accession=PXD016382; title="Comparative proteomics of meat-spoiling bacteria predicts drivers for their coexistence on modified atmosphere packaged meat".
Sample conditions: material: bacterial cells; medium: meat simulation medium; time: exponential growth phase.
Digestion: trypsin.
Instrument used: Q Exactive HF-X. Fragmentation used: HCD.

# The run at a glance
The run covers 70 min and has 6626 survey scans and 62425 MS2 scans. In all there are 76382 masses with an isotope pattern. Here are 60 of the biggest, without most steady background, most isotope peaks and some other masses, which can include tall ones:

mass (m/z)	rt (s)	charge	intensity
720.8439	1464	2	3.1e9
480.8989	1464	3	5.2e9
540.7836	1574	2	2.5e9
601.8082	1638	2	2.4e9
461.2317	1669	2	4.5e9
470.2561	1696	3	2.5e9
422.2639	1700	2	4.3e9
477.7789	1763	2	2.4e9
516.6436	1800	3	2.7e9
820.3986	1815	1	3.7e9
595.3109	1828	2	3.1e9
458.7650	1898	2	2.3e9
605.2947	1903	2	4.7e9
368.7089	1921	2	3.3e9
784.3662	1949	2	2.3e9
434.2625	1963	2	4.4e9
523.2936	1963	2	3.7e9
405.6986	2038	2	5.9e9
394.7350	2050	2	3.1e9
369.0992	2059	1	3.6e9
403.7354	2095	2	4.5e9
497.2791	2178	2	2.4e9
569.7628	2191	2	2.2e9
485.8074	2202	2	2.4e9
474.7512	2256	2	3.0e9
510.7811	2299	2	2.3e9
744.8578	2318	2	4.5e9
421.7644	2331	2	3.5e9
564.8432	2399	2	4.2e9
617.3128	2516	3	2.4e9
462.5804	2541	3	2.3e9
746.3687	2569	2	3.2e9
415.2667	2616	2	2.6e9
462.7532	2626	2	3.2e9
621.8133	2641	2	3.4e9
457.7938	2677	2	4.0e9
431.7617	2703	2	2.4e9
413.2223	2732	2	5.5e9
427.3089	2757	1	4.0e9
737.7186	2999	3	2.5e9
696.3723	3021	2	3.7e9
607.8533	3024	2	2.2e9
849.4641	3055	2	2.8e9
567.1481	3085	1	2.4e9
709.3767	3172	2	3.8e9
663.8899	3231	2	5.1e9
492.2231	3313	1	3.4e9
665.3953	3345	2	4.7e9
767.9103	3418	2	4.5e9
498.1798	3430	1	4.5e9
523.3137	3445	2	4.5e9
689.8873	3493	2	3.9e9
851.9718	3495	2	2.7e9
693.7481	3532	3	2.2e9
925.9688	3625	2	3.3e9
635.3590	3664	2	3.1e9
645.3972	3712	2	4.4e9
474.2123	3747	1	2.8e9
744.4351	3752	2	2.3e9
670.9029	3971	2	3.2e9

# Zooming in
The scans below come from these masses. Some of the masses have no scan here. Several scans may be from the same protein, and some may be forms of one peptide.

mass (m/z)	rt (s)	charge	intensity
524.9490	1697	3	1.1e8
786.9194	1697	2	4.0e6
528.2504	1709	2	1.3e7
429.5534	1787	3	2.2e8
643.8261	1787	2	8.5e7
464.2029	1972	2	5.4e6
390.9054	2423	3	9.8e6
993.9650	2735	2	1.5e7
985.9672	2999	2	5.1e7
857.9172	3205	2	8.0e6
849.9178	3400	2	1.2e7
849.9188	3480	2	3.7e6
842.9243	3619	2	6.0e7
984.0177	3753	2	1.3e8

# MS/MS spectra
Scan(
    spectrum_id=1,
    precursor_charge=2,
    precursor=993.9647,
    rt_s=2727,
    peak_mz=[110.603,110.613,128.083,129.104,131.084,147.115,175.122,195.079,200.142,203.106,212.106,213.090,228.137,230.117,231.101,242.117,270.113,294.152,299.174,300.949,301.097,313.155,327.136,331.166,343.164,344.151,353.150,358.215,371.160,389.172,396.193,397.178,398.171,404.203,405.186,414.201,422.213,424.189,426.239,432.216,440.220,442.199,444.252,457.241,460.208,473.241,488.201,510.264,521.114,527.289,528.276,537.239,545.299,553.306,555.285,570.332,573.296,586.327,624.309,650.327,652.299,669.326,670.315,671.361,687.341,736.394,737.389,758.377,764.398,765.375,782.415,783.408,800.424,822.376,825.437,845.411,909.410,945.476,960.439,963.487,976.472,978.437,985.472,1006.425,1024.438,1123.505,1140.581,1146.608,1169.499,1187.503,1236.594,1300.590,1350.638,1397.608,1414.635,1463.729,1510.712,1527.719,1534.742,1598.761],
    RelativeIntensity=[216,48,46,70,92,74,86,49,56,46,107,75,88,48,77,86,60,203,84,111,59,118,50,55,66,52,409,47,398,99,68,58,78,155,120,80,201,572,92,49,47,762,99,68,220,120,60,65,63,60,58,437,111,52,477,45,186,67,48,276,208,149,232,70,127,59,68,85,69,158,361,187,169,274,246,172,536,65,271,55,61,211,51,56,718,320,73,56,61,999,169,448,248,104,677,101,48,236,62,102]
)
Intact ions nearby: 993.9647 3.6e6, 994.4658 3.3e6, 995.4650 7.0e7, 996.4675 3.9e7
Assigned peaks: 1187.503 y10; 442.199 b5-H2O; 1024.438 y9; 1414.635 y12; 909.410 y8; 555.285 b6-H2O; 1300.590 y11; 537.239 y4; 371.160 b4-H2O; 782.415 b8-H2O; 1123.505 y10-CH4SO; 650.327 y5; 822.376 y7; 960.439 y9-CH4SO; 1350.638 y12-CH4SO; 1527.719 y13; 670.315 b7-NH3; 460.208 b5; 294.152 y2; 422.213 y3; 573.296 b6; 845.411 y8-CH4SO; 800.424 b8; 1236.594 y11-CH4SO; 404.203 y3-H2O; 669.326 b7-H2O; 687.341 b7; 473.241 y4-CH4SO; 405.186 y3-NH3; 545.299 a6; 212.106 GTA-H2O internal; 1397.608 y12-NH3; 1598.761 y14; 1463.729 y13-CH4SO; 389.172 b4; 228.137 LN internal; 758.377 y7-CH4SO; 299.174 ALN internal; 231.101 b2; 213.090 b2-H2O; 147.115 y1; 129.104 y1-H2O; 586.327 y5-CH4SO; 945.476 b9-H2O; 1169.499 y10-H2O; 270.113 b3-H2O; 200.142 LN-CO internal; 1006.425 y9-H2O; 963.487 b9; 331.166 TGTA internal; 344.151 DID internal; 432.216 a5; 230.117 GTA internal; 358.215 y3-CH4SO; 203.106 a2
Match: ETGTALNLYDSGDIDQM(ox)K
Posterior probability: 99%
Alternative assignments: none found

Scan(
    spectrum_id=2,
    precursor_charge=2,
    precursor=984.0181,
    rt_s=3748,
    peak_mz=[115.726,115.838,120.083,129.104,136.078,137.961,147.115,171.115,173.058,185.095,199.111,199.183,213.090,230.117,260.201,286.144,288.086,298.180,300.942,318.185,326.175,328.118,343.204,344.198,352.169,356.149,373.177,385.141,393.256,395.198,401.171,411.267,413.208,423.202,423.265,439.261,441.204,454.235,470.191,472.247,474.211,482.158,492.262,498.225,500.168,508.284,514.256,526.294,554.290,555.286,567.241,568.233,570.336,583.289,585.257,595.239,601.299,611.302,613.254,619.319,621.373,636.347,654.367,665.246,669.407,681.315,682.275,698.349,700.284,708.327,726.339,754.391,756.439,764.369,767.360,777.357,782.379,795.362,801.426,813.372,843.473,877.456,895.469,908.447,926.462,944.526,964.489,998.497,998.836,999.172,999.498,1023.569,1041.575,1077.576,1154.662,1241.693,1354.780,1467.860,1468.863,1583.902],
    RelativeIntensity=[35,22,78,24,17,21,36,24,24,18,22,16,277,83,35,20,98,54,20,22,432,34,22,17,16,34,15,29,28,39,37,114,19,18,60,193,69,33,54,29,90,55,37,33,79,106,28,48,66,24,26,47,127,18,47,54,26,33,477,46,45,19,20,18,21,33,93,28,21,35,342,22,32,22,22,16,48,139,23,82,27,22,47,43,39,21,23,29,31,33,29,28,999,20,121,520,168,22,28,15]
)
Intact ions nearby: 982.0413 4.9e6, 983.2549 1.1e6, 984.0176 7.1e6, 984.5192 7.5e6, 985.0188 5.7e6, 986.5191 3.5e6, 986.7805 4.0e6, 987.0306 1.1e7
Assigned peaks: 1041.575 y9; 1241.693 y11; 613.254 b6; 326.175 PDL internal; 726.339 b7; 213.090 DP internal; 439.261 PDLI internal; 1354.780 y12; 795.362 b8-H2O; 570.336 y4; 1154.662 y10; 411.267 ISIP internal; 288.086 b3; 813.372 b8; 500.168 b5; 120.083 immonium F; 441.204 DPDL internal; 423.265 y3; 482.158 b5-H2O; 298.180 SIP internal; 595.239 b6-H2O; 526.294 PDLIS internal; 585.257 a6; 619.319 PTSSVF internal; 908.447 b9-H2O; 926.462 b9; 147.115 y1; 260.201 y2; 708.327 b7-H2O; 328.118 DPD internal; 756.439 y6; 385.141 b4; 472.247 PTSSV internal; 1023.569 y9-H2O; 1468.863 y13 M+1; 698.349 a7; 843.473 y7; 129.104 y1-H2O; 171.115 PT-CO internal; 173.058 b2; 1467.860 y13; 199.111 PT internal; 944.526 y8; 669.407 y5; 286.144 PTS internal; 185.095 DP-CO internal; 136.078 immonium Y; 373.177 PTSS internal
Match: DGDPDLISIPTSSVFYLK
Posterior probability: 99%
Alternative assignments: none found

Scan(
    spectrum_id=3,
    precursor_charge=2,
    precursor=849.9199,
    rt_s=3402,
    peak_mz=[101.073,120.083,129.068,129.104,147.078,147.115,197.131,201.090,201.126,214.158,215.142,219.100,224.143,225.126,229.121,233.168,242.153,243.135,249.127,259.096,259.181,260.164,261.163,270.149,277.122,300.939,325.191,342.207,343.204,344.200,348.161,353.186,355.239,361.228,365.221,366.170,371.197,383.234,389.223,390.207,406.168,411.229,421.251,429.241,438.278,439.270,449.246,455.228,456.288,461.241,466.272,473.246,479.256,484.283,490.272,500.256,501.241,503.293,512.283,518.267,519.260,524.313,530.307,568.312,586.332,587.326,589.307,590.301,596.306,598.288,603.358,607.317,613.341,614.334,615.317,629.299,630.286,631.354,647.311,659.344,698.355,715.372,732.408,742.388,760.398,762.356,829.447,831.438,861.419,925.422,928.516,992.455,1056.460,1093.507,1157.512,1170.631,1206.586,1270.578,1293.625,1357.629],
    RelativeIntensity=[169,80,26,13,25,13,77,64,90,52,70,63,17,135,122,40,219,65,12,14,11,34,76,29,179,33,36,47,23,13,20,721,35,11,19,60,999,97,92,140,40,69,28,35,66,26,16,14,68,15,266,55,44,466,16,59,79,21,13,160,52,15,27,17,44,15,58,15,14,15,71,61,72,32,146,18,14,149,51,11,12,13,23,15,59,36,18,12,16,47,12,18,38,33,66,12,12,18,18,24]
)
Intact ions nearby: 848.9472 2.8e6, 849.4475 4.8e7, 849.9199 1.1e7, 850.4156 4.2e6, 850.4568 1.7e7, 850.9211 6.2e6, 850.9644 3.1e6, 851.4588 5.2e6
Assigned peaks: 101.073 immonium Q; 518.267 y4; 615.317 y5; 390.207 y3; 229.121 b2; 201.126 a2; 501.241 y4-NH3; 411.229 b4-H2O; 1157.512 y9; 500.256 y4-H2O; 342.207 b3; 925.422 y7; 1056.460 y8; 762.356 y6; 429.241 b4; 1093.507 y9-CH4SO; 1357.629 y11; 1293.625 y11-CH4SO; 861.419 y7-CH4SO; 598.288 y5-NH3; 524.313 b5-H2O; 129.104 y1-H2O; 147.115 y1; 698.355 y6-CH4SO
Match: DLLSLTMYM(ox)PQNEK
Posterior probability: 90%
Alternative assignments: none found

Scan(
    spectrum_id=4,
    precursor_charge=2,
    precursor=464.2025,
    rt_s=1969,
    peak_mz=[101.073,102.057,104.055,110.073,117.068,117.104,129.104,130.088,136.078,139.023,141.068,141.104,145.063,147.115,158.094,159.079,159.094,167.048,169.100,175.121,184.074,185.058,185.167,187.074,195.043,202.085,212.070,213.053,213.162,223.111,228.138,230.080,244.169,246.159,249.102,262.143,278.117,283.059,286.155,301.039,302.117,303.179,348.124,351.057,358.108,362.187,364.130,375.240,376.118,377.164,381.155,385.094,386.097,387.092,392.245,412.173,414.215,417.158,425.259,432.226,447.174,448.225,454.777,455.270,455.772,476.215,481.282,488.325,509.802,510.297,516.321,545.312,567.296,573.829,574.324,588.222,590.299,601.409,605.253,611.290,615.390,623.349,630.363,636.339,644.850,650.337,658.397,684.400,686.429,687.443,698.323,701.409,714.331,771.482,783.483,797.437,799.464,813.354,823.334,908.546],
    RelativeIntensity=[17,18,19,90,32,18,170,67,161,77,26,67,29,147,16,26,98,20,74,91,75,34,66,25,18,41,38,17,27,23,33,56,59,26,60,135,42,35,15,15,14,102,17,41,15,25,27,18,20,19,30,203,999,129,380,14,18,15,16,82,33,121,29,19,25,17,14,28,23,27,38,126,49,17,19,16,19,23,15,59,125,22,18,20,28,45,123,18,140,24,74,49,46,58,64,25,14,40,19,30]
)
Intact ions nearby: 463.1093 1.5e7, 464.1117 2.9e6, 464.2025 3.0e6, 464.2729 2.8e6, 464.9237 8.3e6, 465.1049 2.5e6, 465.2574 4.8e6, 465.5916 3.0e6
Assigned peaks: 129.104 y1-H2O; 136.078 immonium Y; 147.115 y1; 262.143 y2; 448.225 y3; 159.094 immonium W; 698.323 y5; 130.088 y1-NH3; 611.290 y4; 230.080 b2; 202.085 a2; 813.354 y6; 212.070 b2-H2O; 213.053 b2-NH3
Match: NDSYWDK
Posterior probability: 99%
Alternative assignments: none found
Probable co-eluting peptide: NNQQHILLEQR (3+), giving 175.121 y1; 303.179 y2; 432.226 y3; 545.312 y4; 658.397 y5; 771.482 y6; 908.546 y7

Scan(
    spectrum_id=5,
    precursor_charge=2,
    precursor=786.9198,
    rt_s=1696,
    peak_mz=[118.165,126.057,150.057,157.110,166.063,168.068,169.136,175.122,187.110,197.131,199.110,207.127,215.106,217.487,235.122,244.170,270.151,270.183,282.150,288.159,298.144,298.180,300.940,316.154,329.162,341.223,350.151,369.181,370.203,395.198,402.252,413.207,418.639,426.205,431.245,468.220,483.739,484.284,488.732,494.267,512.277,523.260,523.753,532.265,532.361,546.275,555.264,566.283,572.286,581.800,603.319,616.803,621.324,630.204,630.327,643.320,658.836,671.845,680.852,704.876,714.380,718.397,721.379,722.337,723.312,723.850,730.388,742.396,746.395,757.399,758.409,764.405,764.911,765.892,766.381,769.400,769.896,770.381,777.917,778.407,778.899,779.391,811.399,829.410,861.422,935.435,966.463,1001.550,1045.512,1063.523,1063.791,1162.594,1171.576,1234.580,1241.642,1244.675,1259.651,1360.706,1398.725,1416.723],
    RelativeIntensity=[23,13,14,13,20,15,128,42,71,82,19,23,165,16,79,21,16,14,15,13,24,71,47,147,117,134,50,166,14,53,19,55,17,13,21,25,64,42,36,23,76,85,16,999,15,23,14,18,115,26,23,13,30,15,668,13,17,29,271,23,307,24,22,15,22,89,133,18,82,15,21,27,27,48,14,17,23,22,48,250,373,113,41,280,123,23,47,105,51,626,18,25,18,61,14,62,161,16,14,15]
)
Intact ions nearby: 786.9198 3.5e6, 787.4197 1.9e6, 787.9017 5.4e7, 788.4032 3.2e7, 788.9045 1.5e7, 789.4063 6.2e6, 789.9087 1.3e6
Assigned peaks: 778.407 parent-NH3^2; 329.162 b3; 572.286 b5; 1001.550 y9; 1244.675 y11; 777.917 parent-H2O^2; 175.122 y1; 671.845 y12-NH3^2; 402.252 y3; 1171.576 b11; 1416.723 y13; 1398.725 b13; 555.264 b5-NH3; 157.110 y1-H2O; 643.320 b12^2
Match: RGDKDTALANENIR
Posterior probability: 90%
Alternative assignments: none found

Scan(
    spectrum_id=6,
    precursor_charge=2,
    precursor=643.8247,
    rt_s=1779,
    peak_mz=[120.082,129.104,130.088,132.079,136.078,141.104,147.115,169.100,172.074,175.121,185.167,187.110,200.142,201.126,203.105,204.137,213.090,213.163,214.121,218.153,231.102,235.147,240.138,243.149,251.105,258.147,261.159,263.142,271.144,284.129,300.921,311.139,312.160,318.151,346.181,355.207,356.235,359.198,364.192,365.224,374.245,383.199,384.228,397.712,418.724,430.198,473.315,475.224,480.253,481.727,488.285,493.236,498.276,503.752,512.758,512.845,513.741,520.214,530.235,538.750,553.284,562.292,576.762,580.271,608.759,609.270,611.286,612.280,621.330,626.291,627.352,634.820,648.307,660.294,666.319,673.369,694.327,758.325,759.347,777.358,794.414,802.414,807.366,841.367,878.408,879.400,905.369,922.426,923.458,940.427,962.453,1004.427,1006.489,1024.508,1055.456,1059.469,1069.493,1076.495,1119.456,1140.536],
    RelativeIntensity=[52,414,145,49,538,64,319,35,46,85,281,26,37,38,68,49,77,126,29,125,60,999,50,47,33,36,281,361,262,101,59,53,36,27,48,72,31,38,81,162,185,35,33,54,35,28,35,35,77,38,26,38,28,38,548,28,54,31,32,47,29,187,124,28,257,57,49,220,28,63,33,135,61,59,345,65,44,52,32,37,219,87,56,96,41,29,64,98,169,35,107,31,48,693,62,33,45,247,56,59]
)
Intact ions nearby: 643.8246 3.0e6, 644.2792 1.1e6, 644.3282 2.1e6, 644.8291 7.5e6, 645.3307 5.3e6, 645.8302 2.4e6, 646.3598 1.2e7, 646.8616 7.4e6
Assigned peaks: 235.147 a2; 1024.508 y9; 512.758 y9^2; 136.078 immonium Y; 129.104 y1-H2O; 263.142 b2; 666.319 y6; 147.115 y1; 794.414 y7; 562.292 y10^2; 923.458 y8; 365.224 y3; 130.088 y1-NH3; 634.820 parent-H2O^2; 218.153 y2; 922.426 b8; 364.192 b3; 213.090 TE-H2O internal; 480.253 y4; 203.105 TE-CO internal; 648.307 y6-H2O; 231.102 TE internal; 1140.536 b10; 397.712 y7^2; 120.082 immonium F; 240.138 EK-H2O internal; 346.181 b3-H2O; 1006.489 y9-H2O; 1069.493 b9; 493.236 b4; 359.198 TEK internal; 503.752 y9-H2O^2; 201.126 y2-NH3; 200.142 y2-H2O; 258.147 EK internal; 475.224 b4-H2O; 553.284 y10-H2O^2; 621.330 b5; 430.198 KGED internal
Match: YVTEKGEDFAK
Posterior probability: 99%
Alternative assignments: none found
Probable co-eluting peptide: APDVM(ox)M(ox)SAYDR (2+), giving 169.100 b2; 175.121 y1; 284.129 b3; 383.199 b4; 530.235 b5; 611.286 y5; 758.325 y6; 1004.427 y8; 1119.456 y9

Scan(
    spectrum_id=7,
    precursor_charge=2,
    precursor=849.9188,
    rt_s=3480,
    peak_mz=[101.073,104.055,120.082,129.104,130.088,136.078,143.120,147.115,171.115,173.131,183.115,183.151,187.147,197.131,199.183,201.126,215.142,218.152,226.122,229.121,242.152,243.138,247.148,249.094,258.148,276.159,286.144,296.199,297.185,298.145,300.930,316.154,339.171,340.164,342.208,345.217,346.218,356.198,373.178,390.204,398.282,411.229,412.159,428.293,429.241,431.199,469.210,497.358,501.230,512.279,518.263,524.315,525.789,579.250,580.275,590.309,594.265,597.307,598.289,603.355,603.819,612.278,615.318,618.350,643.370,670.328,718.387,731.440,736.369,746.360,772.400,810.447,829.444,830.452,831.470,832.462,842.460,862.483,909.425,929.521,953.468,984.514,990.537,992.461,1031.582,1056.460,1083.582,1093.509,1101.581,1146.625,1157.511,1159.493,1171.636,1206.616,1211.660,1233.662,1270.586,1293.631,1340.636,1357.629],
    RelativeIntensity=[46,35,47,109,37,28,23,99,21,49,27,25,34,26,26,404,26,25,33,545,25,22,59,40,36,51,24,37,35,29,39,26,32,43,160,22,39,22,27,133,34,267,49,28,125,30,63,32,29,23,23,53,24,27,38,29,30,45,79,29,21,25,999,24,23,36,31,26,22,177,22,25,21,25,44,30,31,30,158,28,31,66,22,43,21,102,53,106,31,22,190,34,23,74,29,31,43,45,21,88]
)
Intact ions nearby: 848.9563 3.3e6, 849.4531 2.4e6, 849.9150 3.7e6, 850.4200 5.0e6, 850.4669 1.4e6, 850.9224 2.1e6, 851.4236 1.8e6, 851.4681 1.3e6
The same precursor as scan 3. A modification may sit on another residue here, which would move the fragments between the two sites. Recurring here: that scan's b4, y1, y3, y4, y5, y8, y9 and y11.
Assigned peaks: 615.318 y5; 229.121 b2; 201.126 a2; 411.229 b4-H2O; 1157.511 y9; 746.360 y6; 342.208 b3; 909.425 y7; 390.204 y3; 429.241 b4; 129.104 y1-H2O; 1093.509 y9-CH4SO; 1056.460 y8; 147.115 y1; 1357.629 y11; 598.289 y5-NH3; 469.210 PQNE internal; 524.315 b5-H2O; 276.159 y2; 412.159 TM(ox)Y internal; 101.073 immonium Q; 597.307 y5-H2O; 1293.631 y11-CH4SO; 340.164 PQN internal; 992.461 y8-CH4SO; 1270.586 y10; 249.094 TM(ox) internal; 130.088 y1-NH3; 258.148 y2-H2O; 104.055 immonium M; 187.147 LT-CO internal; 226.122 PQ internal; 953.468 b8; 501.230 y4-NH3; 136.078 immonium Y; 373.178 y3-NH3; 215.142 LT internal; 197.131 LT-H2O internal; 518.263 y4; 643.370 b6; 772.400 b7-H2O
Match: DLLSLTM(ox)YMPQNEK
Posterior probability: 99%
Alternative assignments: none found

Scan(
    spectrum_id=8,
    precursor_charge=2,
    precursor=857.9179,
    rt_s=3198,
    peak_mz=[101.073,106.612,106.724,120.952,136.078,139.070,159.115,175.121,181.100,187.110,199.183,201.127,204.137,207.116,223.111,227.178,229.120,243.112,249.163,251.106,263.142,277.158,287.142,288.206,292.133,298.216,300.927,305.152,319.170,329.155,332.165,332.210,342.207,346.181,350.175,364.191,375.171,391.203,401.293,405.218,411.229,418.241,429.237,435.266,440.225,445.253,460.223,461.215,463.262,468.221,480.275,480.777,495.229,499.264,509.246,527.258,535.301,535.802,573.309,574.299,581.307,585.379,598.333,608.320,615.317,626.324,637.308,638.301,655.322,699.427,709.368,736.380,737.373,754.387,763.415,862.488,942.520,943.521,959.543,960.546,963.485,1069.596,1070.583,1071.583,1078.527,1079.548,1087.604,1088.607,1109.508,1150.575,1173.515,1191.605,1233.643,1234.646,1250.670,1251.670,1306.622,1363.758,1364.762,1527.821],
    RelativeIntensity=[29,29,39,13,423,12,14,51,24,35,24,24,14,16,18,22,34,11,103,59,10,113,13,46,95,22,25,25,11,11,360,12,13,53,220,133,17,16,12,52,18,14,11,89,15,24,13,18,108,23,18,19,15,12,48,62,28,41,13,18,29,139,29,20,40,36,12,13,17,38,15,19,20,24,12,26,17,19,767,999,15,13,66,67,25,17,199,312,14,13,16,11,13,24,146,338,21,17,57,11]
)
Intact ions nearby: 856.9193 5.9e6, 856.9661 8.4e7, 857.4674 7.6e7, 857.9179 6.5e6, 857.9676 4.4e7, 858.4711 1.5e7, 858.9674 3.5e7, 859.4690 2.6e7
Compared with scan 3, this peptide measures about 16.00 Da heavier. The peaks in common include that scan's b2, b3, b4 and y5.
Assigned peaks: 136.078 immonium Y; 615.317 y5; 229.120 b2; 201.127 a2; 411.229 b4-H2O; 342.207 b3; 429.237 b4
Match: DLLSLTM(ox)YM(ox)PQNEK
Posterior probability: 85%
Alternative assignments: none found

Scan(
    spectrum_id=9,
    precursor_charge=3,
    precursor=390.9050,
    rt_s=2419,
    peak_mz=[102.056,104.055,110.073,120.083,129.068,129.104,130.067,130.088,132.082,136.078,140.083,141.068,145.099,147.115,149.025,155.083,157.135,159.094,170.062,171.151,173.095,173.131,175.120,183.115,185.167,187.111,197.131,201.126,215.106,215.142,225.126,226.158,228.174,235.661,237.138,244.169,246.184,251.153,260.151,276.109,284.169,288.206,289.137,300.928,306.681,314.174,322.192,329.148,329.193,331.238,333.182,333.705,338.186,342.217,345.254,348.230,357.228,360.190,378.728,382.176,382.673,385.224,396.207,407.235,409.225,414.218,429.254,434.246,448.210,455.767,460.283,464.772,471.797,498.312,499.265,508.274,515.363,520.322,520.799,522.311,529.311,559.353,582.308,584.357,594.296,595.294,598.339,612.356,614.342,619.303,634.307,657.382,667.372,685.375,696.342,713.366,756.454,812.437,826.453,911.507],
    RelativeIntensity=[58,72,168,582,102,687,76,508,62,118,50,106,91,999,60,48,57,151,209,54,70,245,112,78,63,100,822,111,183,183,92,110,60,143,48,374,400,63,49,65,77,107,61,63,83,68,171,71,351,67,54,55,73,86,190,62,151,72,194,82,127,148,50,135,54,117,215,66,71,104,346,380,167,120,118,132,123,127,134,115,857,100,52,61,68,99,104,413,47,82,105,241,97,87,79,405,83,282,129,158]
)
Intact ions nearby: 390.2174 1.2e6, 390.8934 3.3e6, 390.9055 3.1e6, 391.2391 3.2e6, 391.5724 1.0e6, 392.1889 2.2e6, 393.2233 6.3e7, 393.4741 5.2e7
Assigned peaks: 147.115 y1; 529.311 y9^2; 129.104 y1-H2O; 130.088 y1-NH3; 612.356 b5; 246.184 y2; 460.283 y4; 173.131 y3^2; 345.254 y3; 471.797 y8^2; 357.228 a3; 385.224 b3; 520.799 y9-NH3^2; 826.453 b7; 498.312 b4; 499.265 DRIN internal; 201.126 a2; 559.353 y5; 306.681 b5^2; 329.148 NVD internal; 584.357 a5; 228.174 y2-H2O
Match: LDRINVDVVK
Posterior probability: 99%
Alternative assignments: none found
Probable co-eluting peptide: ELATVHLYPK (3+), giving 244.169 y2; 314.174 b3; 407.235 y3; 520.322 y4; 657.382 y5; 756.454 y6

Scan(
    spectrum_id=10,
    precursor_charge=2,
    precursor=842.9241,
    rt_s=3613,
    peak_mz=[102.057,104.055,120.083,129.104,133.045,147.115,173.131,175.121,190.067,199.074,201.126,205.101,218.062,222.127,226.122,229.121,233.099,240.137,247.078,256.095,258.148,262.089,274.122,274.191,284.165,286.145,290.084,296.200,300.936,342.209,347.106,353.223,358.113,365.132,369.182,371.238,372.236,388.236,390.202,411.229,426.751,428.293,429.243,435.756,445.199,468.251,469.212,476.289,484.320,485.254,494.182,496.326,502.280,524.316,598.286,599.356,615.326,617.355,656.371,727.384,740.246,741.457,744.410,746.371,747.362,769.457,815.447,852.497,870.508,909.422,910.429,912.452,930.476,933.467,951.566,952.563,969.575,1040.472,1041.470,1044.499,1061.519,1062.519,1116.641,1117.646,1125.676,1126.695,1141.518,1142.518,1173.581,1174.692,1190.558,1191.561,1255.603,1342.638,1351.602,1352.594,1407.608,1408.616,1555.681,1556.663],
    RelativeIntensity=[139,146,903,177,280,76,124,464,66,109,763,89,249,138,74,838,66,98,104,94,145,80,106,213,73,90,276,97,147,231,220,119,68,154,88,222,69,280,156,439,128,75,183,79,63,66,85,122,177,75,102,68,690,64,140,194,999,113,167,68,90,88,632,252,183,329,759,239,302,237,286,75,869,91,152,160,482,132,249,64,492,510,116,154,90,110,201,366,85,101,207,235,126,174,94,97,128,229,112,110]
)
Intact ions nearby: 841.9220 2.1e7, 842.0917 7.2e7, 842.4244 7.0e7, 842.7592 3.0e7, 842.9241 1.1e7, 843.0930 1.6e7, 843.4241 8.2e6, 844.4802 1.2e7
Assigned peaks: 615.326 y5; 229.121 b2; 201.126 a2; 411.229 b4-H2O; 1142.518 y9 M+1; 910.429 y7 M+1; 746.371 y6; 1041.470 y8 M+1; 909.422 y7; 342.209 b3; 1141.518 y9; 429.243 b4; 129.104 y1-H2O; 390.202 y3; 104.055 immonium M; 258.148 y2-H2O; 598.286 y5-NH3; 102.057 immonium E; 1040.472 y8; 147.115 y1; 524.316 b5-H2O
Match: DLLSLTMYMPQNEK with an M+2 precursor
Posterior probability: 99%
Alternative assignments: none found

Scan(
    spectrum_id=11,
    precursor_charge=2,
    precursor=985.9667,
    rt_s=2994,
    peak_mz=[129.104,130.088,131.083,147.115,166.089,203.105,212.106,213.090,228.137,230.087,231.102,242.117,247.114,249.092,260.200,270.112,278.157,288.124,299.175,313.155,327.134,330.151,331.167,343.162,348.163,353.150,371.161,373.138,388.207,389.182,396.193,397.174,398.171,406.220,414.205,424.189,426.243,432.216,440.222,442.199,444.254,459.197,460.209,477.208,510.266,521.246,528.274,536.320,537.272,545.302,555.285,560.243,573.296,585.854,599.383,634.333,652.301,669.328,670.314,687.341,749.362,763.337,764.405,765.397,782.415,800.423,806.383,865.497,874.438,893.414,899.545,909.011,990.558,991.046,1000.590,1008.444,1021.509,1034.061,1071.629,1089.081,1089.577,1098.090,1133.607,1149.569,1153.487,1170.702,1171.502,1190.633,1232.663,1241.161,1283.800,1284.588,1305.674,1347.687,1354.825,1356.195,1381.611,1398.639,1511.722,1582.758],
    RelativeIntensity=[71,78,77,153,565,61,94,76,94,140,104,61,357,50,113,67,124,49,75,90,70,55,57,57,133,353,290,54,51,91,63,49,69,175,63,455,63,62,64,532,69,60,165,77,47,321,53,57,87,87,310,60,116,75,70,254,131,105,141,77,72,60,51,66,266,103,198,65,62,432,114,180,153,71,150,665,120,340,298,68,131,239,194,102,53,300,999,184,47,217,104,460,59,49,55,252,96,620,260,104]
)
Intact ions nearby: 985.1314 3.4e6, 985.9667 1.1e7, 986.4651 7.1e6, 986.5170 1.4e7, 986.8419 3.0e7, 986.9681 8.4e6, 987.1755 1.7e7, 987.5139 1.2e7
Compared with scan 1, the neutral mass is about 16.00 Da lighter. Recurring here: scan 1's b2, b5, b6, b7, b8 and y1. Moved by the same mass: scan 1's y2 to 278.157, y3 to 406.220, y4 to 521.246, y5 to 634.333, y7 to 806.383.
Assigned peaks: 1171.502 y10; 1008.444 y9; 1398.639 y12; 442.199 b5-H2O; 1284.588 y11; 893.414 y8; 521.246 y4; 555.285 b6-H2O; 371.161 b4-H2O; 782.415 b8-H2O; 1511.722 y13; 634.333 y5; 806.383 y7; 406.220 y3; 460.209 b5; 147.115 y1; 670.314 b7-NH3; 278.157 y2; 573.296 b6; 669.328 b7-H2O; 1582.758 y14; 231.102 b2; 800.423 b8; 1381.611 y12-NH3; 228.137 LN internal; 545.302 a6; 130.088 y1-NH3; 687.341 b7; 213.090 b2-H2O; 299.175 ALN internal; 749.362 y6; 129.104 y1-H2O; 270.112 b3-H2O; 432.216 a5; 203.105 a2; 331.167 TGTA internal; 1153.487 y10-H2O; 388.207 y3-H2O; 288.124 b3
Match: ETGTALNLYDSGDIDQMK
Posterior probability: 99%
Alternative assignments: none found
Probable co-eluting peptide: VM(ox)TETNAQSYSFNNAIVATGSRPIEIK (3+), giving 247.114 b2; 260.200 y2; 348.163 b3; 477.208 b4; 599.383 y5; 763.337 b7; 899.545 y8; 1000.590 y9; 1071.629 y10; 1170.702 y11; 1354.825 y13

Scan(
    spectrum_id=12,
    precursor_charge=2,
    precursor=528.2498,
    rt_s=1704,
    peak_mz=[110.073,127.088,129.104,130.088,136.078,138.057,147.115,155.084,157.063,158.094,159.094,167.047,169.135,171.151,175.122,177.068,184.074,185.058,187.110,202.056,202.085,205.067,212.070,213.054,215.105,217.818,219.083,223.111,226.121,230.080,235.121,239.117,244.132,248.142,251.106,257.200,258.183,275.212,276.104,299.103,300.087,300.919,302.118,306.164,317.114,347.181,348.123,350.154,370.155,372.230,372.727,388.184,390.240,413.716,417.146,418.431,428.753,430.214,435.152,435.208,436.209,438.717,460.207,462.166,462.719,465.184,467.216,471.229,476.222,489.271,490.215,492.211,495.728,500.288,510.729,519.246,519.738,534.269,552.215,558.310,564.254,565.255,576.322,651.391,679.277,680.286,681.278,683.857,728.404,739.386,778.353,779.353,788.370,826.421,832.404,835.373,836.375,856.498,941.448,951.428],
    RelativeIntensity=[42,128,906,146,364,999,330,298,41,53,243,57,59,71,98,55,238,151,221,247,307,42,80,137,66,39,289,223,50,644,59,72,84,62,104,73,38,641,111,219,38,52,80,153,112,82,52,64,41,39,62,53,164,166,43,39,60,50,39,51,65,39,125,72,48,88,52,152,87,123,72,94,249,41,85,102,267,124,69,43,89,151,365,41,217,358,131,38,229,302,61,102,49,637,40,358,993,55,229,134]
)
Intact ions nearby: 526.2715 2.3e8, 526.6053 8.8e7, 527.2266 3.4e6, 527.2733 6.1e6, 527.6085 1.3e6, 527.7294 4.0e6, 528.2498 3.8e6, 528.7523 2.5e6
Compared with scan 4, the neutral mass is about 128.09 Da heavier. Recurring here: scan 4's b2 and y1. Moved by the same mass: that scan's y2 to 390.240 (y3 here), y3 to 576.322 (y4 here), y4 to 739.386 (y5 here), y5 to 826.421 (y6 here), y6 to 941.448 (y7 here).
Assigned peaks: 129.104 y1-H2O; 230.080 b2; 275.212 y2; 826.421 y6; 576.322 y4; 136.078 immonium Y; 147.115 y1; 202.085 a2; 739.386 y5; 519.738 parent-NH3^2; 159.094 immonium W; 941.448 y7; 299.103 b3-H2O; 413.716 y6^2; 390.240 y3; 471.229 y7^2; 130.088 y1-NH3; 213.054 b2-NH3; 317.114 b3; 519.246 parent-H2O^2; 465.184 YWD internal; 212.070 b2-H2O; 257.200 y2-H2O; 462.166 b4-H2O; 552.215 DSYW internal; 430.214 WDK internal; 462.719 y7-NH3^2; 558.310 y4-H2O; 372.230 y3-H2O; 258.183 y2-NH3; 300.087 b3-NH3
Match: NDSYWDKK
Posterior probability: 99%
Alternative assignments: none found

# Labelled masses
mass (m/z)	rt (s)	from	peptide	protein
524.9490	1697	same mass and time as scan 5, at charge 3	RGDKDTALANENIR	Peptide ABC transporter substrate-binding protein (A0AAW9JWV7)
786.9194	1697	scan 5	RGDKDTALANENIR	Peptide ABC transporter substrate-binding protein (A0AAW9JWV7)
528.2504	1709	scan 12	NDSYWDKK	Peptide ABC transporter substrate-binding protein (A0AAW9JWV7)
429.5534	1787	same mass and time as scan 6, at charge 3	YVTEKGEDFAK	Peptide ABC transporter substrate-binding protein (A0AAW9JWV7)
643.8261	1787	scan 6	YVTEKGEDFAK	Peptide ABC transporter substrate-binding protein (A0AAW9JWV7)
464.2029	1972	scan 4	NDSYWDK	Peptide ABC transporter substrate-binding protein (A0AAW9JWV7)
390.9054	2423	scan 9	LDRINVDVVK	Peptide ABC transporter substrate-binding protein (A0AAW9JWV7)
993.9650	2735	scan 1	ETGTALNLYDSGDIDQM(ox)K	Peptide ABC transporter substrate-binding protein (A0AAW9JWV7)
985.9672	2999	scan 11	ETGTALNLYDSGDIDQMK	Peptide ABC transporter substrate-binding protein (A0AAW9JWV7)
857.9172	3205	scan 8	DLLSLTM(ox)YM(ox)PQNEK	Peptide ABC transporter substrate-binding protein (A0AAW9JWV7)
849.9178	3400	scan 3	DLLSLTMYM(ox)PQNEK	Peptide ABC transporter substrate-binding protein (A0AAW9JWV7)
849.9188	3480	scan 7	DLLSLTM(ox)YMPQNEK	Peptide ABC transporter substrate-binding protein (A0AAW9JWV7)
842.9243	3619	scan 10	DLLSLTMYMPQNEK with an M+2 precursor	Peptide ABC transporter substrate-binding protein (A0AAW9JWV7)
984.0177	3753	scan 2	DGDPDLISIPTSSVFYLK	Peptide ABC transporter substrate-binding protein (A0AAW9JWV7)

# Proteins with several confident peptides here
- Scans 1, 2, 3, 4, 5, 6, 7, 8, 9, 10, 11 and 12: 8 peptides of Peptide ABC transporter substrate-binding protein (RAK27_15790, A0AAW9JWV7). These scans cover residues 193-217, 245-252, 256-283, 293-310 and 315-328 of its 562 residues.